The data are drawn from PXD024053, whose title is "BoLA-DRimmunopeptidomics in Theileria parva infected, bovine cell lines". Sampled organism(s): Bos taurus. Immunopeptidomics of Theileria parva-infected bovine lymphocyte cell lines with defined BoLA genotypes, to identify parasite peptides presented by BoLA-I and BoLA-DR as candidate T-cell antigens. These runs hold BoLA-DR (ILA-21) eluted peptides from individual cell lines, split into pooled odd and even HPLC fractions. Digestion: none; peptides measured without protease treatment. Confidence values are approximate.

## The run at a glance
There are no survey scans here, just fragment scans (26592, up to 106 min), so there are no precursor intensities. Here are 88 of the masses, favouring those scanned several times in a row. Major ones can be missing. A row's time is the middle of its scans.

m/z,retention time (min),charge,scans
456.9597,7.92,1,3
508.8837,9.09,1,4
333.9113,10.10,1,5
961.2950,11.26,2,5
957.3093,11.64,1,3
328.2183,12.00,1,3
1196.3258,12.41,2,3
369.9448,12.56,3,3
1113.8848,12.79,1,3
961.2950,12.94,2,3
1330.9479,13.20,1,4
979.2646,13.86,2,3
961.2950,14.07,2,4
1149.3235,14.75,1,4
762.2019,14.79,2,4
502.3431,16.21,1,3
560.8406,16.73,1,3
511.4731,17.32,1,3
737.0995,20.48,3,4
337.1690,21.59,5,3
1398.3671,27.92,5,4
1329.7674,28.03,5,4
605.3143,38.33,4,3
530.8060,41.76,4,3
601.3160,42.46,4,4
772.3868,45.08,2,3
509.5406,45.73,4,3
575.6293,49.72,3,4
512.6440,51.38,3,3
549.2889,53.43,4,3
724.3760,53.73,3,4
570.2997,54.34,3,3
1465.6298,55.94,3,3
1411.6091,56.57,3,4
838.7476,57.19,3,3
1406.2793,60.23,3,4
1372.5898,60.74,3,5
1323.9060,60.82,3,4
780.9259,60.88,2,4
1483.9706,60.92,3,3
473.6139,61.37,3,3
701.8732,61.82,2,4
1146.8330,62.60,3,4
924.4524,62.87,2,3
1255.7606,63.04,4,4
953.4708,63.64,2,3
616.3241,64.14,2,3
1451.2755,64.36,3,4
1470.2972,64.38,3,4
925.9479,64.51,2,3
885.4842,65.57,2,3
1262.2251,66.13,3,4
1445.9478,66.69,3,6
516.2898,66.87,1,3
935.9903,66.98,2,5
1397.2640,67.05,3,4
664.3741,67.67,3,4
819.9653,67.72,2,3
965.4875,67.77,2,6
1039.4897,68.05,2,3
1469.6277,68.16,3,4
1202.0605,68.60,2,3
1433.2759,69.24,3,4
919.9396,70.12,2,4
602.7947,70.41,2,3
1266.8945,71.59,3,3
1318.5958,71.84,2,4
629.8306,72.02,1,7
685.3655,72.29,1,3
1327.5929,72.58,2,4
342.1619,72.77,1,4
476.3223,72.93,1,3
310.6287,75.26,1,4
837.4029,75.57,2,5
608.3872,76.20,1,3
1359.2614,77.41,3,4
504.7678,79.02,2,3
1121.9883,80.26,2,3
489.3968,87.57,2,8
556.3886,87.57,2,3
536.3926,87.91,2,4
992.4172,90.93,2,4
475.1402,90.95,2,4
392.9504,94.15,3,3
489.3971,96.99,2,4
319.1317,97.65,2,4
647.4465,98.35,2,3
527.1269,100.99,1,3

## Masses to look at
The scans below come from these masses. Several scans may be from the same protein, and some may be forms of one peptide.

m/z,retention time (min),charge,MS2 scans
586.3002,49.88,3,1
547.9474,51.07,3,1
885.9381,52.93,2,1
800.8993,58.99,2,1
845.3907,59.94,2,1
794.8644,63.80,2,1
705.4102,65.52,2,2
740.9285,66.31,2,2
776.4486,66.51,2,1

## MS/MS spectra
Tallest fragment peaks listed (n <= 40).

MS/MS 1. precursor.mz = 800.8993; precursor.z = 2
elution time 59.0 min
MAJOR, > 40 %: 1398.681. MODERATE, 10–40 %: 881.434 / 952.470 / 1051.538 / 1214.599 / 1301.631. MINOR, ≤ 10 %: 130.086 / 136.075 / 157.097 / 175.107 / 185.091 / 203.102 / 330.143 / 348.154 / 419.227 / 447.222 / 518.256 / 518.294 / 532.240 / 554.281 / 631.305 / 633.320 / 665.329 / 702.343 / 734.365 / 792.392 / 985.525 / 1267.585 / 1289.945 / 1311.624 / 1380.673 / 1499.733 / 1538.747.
Identified fragments: y4 518.294, y5 +D 633.320, y6 +T 734.365, y7 +F 881.434, y8 +A 952.470, y9 +V 1051.538, y10 +Y 1214.599, y11 +S 1301.631, y12 +P 1398.681, y13 +T 1499.733, b2 +TT 203.102, y12-H2O 1380.673, b2-H2O 185.091, b5-H2O 532.240, b6-H2O 631.305, b7-H2O 702.343, a2 175.107, internal-PSY-H2O 330.143, internal-PSY 348.154, internal-VAFT 419.227, internal-PSYV 447.222, internal-PSYVA 518.256, internal-PSYVAF 665.329, Y immonium 136.075
Peptide candidates:
* TTPSYVAFTDTERL, very high

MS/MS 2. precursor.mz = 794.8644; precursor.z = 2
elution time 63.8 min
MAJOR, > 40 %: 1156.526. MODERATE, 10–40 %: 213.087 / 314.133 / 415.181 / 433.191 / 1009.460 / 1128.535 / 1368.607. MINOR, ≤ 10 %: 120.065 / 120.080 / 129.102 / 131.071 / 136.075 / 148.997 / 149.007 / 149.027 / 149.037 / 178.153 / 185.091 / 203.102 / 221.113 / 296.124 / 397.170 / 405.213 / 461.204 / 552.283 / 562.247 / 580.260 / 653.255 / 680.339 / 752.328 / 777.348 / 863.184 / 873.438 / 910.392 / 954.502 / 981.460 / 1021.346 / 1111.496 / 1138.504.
Identified fragments: y1 +T 120.065, y2 +T 221.113, y4 +PD 433.191, y5 +F 580.260, b3 +KEF 405.213, b4 +F 552.283, b5 +Q 680.339, b7 +DD 910.392, b8 +V 1009.460, b9 +F 1156.526, b11 +PD 1368.607, y2-H2O 203.102, y4-H2O 415.181, y5-H2O 562.247, b6-H2O 777.348, a8 981.460, a9 1128.535, internal-PD-CO 185.091, internal-PD 213.087, internal-PDT-H2O 296.124, internal-PDT 314.133, internal-FPDT 461.204, F immonium 120.080
Peptide candidates:
* KEFFQDDVFPDTT, very high

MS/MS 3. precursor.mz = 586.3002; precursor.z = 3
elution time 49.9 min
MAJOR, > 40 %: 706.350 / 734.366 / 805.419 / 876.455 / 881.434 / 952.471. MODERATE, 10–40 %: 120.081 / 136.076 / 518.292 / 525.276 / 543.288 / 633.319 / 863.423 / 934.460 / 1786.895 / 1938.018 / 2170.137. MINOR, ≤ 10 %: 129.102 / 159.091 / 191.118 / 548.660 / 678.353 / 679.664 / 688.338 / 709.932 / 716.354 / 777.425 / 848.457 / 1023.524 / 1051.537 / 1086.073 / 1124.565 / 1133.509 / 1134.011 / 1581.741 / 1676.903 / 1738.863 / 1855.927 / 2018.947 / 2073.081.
Against scan 1, the neutral mass is about 156.09 Da heavier. The peaks in common include that scan's y4, y5, y6, y7, y8 and y9.
Identified fragments: y4 518.292, y5 +D 633.319, y6 +T 734.366, y7 +F 881.434, y8 +A 952.471, y9 +V 1051.537, b5 543.288, b6 +Y 706.350, b7 +V 805.419, b8 +A 876.455, b9 +F 1023.524, b10 +T 1124.565, y6-H2O 716.354, y7-H2O 863.423, y8-H2O 934.460, b5-H2O 525.276, b6-H2O 688.338, a6 678.353, a7 777.425, a8 848.457, F immonium 120.081, Y immonium 136.076
Peptide candidates:
* RTTPSYVAFTDTERL, very high

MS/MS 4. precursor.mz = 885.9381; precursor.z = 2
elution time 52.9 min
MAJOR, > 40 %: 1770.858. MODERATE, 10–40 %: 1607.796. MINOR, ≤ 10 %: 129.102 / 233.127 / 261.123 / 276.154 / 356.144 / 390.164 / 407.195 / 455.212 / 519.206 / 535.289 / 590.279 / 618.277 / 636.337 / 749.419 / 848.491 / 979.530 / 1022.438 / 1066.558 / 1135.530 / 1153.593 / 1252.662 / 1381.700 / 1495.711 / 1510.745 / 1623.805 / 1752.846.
Identified fragments: y2 +KE 276.154, y3 +M 407.195, y4 +K 535.289, y5 +T 636.337, y6 +L 749.419, y7 +V 848.491, y8 +M 979.530, y9 +S 1066.558, y10 +S 1153.593, y11 +V 1252.662, y12 +E 1381.700, y13 +E 1510.745, y14 +P 1607.796, b2 +YP 261.123, b3 +E 390.164, b4 +E 519.206, b5 +V 618.277, b9 1022.438, b10 +L 1135.530, b13 +TKM 1495.711, b14 +K 1623.805, a2 233.127, a5 590.279, parent 1770.858, internal-PEE 356.144, internal-PEEV 455.212
Peptide candidates:
* YPEEVSSMVLTKMKE, very high

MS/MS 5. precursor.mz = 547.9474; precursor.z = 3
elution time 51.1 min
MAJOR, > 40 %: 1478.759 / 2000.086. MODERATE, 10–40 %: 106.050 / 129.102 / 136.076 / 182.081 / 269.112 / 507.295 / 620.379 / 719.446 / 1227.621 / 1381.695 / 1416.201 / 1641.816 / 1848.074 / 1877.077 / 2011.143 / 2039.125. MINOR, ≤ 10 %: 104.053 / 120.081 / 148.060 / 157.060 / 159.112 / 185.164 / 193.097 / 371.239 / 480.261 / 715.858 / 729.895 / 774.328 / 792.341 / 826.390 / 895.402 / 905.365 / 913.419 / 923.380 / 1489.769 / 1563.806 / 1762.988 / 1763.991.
Relative to scan 4, this peptide measures about 129.04 Da lighter. Shifted by that mass: that scan's y5 to 507.295 (y4 here), y6 to 620.379 (y5 here), y7 to 719.446 (y6 here), y13 to 1381.695 (y12 here), y14 to 1478.759 (y13 here).
Identified fragments: y4 507.295, y5 +L 620.379, y6 +V 719.446, y12 1381.695, y13 +P 1478.759, b7 792.341, b8 +M 923.380, y1-H2O 129.102, b7-H2O 774.328, b8-H2O 905.365, parent 1641.816, M immonium 104.053, Y immonium 136.076
Peptide candidates:
* YPEEVSSMVLTKMK, high

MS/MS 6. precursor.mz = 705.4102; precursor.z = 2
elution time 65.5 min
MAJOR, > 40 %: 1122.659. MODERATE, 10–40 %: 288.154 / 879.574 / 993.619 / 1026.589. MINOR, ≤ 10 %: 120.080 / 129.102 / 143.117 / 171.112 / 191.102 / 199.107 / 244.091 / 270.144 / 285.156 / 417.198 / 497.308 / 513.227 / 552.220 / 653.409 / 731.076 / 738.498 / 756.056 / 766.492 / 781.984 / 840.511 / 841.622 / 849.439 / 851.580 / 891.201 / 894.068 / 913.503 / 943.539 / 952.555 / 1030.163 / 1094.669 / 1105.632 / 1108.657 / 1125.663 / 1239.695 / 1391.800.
Identified fragments: y2 +TA 191.102, y3 +P 288.154, y4 +E 417.198, y8 913.503, y9 +L 1026.589, y10 +V 1125.663, y11 +N 1239.695, b2 +GL 171.112, b3 +N 285.156, b5 +VL 497.308, b6 +R 653.409, b7 +I 766.492, b8 +I 879.574, b9 +N 993.619, b10 +E 1122.659, y3-H2O 270.144, y5-H2O 513.227, b10-NH3 1105.632, a2 143.117, a7 738.498, a8 851.580, a10 1094.669, internal-PT 199.107, internal-NE 244.091
Peptide candidates:
* GLNVLRIINEPTA, very high

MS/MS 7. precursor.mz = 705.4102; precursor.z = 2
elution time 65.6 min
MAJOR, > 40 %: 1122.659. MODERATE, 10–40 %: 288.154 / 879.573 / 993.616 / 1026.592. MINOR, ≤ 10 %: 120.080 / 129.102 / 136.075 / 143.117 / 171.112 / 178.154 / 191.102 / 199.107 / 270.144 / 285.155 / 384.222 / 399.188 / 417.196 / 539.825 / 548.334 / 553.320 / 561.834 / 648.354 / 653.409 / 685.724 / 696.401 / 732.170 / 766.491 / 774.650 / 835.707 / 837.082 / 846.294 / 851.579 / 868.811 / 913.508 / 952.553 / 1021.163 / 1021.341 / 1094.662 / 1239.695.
Same precursor as scan 6 and at about the same time. The peaks in common include that scan's b9, b10, y2, y3, y4, y8, y9 and y11.
Identified fragments: y2 +TA 191.102, y3 +P 288.154, y4 +E 417.196, y8 913.508, y9 +L 1026.592, y11 +NV 1239.695, b2 +GL 171.112, b3 +N 285.155, b4 +V 384.222, b6 +LR 653.409, b7 +I 766.491, b8 +I 879.573, b9 +N 993.616, b10 +E 1122.659, b10(2+) 561.834, y3-H2O 270.144, y4-H2O 399.188, b10-NH3(2+) 553.320, a2 143.117, a8 851.579, a10 1094.662, parent-H2O(2+) 696.401, internal-PT 199.107
Peptide candidates:
* GLNVLRIINEPTA, very high

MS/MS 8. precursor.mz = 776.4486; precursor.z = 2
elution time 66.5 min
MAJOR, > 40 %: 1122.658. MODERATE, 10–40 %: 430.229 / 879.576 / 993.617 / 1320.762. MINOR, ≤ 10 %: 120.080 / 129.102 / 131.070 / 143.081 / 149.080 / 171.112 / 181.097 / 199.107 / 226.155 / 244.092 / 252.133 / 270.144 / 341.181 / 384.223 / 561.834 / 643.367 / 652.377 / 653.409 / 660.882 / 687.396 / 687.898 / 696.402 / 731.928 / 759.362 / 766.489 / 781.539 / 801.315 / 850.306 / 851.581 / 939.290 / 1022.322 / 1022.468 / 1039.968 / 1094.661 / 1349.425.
Against scan 6, the neutral mass is about 142.08 Da heavier. Recurring here: that scan's b2, b6, b7, b8, b9 and b10. Shifted by that mass: scan 6's y3 to 430.229 (y5 here).
Identified fragments: y5 430.229, b2 +GL 171.112, b4 +NV 384.223, b6 +LR 653.409, b7 +I 766.489, b8 +I 879.576, b9 +N 993.617, b10 +E 1122.658, b10(2+) 561.834, b12 +PT 1320.762, b12(2+) 660.882, b13(2+) +A 696.402, b14(2+) +A 731.928, y2-H2O 143.081, b12-NH3(2+) 652.377, b13-H2O(2+) 687.396, a8 851.581, a10 1094.661, internal-PT-H2O 181.097, internal-PT 199.107, internal-NE 244.092, internal-PTA-H2O 252.133, internal-PTA 270.144, internal-PTAA 341.181
Peptide candidates:
* GLNVLRIINEPTAAA, very high

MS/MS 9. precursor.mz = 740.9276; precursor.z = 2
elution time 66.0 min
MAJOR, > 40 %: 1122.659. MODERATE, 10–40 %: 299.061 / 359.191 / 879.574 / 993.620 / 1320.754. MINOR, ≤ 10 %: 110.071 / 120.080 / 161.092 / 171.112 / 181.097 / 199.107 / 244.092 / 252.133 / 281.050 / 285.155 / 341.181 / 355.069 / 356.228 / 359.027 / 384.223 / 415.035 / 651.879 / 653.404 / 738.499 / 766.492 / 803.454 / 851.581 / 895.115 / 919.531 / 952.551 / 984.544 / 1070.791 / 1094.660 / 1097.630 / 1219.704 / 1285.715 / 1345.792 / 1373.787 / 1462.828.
Relative to scan 6, this peptide measures about 71.03 Da heavier. The peaks in common include that scan's b2, b3, b6, b7, b8, b9 and b10. Shifted by that mass: scan 6's y3 to 359.191 (y4 here), y8 to 984.544 (y9 here), y9 to 1097.630 (y10 here).
Identified fragments: y2 +AA 161.092, y4 +PT 359.191, y9 984.544, y10 +L 1097.630, b2 +GL 171.112, b3 +N 285.155, b4 +V 384.223, b6 +LR 653.404, b7 +I 766.492, b8 +I 879.574, b9 +N 993.620, b10 +E 1122.659, b11 +P 1219.704, b12 +T 1320.754, y4-H2O 341.181, b12-H2O(2+) 651.879, b13-H2O 1373.787, a4 356.228, a7 738.499, a8 851.581, a10 1094.660, internal-PT-H2O 181.097, internal-PT 199.107, internal-NE 244.092
Peptide candidates:
* GLNVLRIINEPTAA, very high

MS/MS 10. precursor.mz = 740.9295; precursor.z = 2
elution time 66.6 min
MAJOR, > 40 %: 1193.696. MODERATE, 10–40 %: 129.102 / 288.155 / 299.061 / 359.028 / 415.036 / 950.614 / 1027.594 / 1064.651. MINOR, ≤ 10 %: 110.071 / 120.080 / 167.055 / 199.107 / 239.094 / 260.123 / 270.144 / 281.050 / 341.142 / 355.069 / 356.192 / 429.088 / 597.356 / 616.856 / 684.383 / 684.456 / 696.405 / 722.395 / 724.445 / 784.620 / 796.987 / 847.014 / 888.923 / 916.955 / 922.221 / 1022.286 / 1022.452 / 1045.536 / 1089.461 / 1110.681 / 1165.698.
Relative to scan 6, the neutral mass is about 71.04 Da heavier. Recurring here: scan 6's y3. Shifted by that mass: that scan's b3 to 356.192 (b4 here), b6 to 724.445 (b7 here), b8 to 950.614 (b9 here), b9 to 1064.651 (b10 here), b10 to 1193.696 (b11 here).
Identified fragments: y3 +PTA 288.155, b4 356.192, b7 +VLR 724.445, b9 +II 950.614, b10 +N 1064.651, b11 +E 1193.696, b11(2+) 597.356, b13(2+) +PT 696.405, y3-H2O 270.144, a11 1165.698, internal-PT 199.107, internal-NEP 341.142
Peptide candidates:
* AGLNVLRIINEPTA, high

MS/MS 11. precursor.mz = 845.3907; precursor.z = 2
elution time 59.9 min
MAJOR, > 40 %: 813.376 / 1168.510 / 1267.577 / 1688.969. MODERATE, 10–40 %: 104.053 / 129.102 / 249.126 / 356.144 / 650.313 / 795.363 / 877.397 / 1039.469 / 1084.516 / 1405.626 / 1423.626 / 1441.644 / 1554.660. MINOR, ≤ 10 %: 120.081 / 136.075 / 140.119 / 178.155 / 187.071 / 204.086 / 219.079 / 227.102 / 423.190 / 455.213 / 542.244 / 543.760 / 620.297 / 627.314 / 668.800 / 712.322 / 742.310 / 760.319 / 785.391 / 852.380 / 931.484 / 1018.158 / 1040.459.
Identified fragments: y2 +MV 249.126, y4 +SS 423.190, y8 877.397, y9 +Y 1040.459, b2 +GE 187.071, b6 650.313, b7 +Y 813.376, b9 +PE 1039.469, b10 +E 1168.510, b11 +V 1267.577, b13 +SS 1441.644, b7-H2O 795.363, b12-H2O(2+) 668.800, b13-H2O 1423.626, b13-H2O(2+) 712.322, b14-H2O 1554.660, internal-SM 219.079, internal-PE 227.102, internal-PEE 356.144, internal-PEEV 455.213, internal-PEEVS 542.244, M immonium 104.053, F immonium 120.081, Y immonium 136.075
Peptide candidates:
* GETKSFYPEEVSSMV, very high

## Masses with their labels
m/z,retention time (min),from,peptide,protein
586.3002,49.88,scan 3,RTTPSYVAFTDTERL,HSPA8 (or a close relative)
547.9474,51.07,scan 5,YPEEVSSMVLTKMK,HSPA8
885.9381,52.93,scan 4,YPEEVSSMVLTKMKE,HSPA8
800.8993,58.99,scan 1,TTPSYVAFTDTERL,HSPA8 (or a close relative)
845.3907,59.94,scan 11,GETKSFYPEEVSSMV,HSPA8
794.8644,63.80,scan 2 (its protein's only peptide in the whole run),KEFFQDDVFPDTT,CORO7 (rests on one peptide)
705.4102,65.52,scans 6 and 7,GLNVLRIINEPTA,HSPA8 (or a close relative)
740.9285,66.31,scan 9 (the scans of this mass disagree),GLNVLRIINEPTAA,HSPA8 (or a close relative)
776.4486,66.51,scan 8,GLNVLRIINEPTAAA,HSPA8 (or a close relative)

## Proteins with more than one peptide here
- Scans 1, 3, 4, 5, 6, 7, 8, 9, 10 and 11: 9 peptides of Heat shock cognate 71 kDa protein (HSPA8, P19120). These scans cover residues 36-50, 109-129 and 165-180 of its 650 residues. 6 of the peptides could also come from a close relative.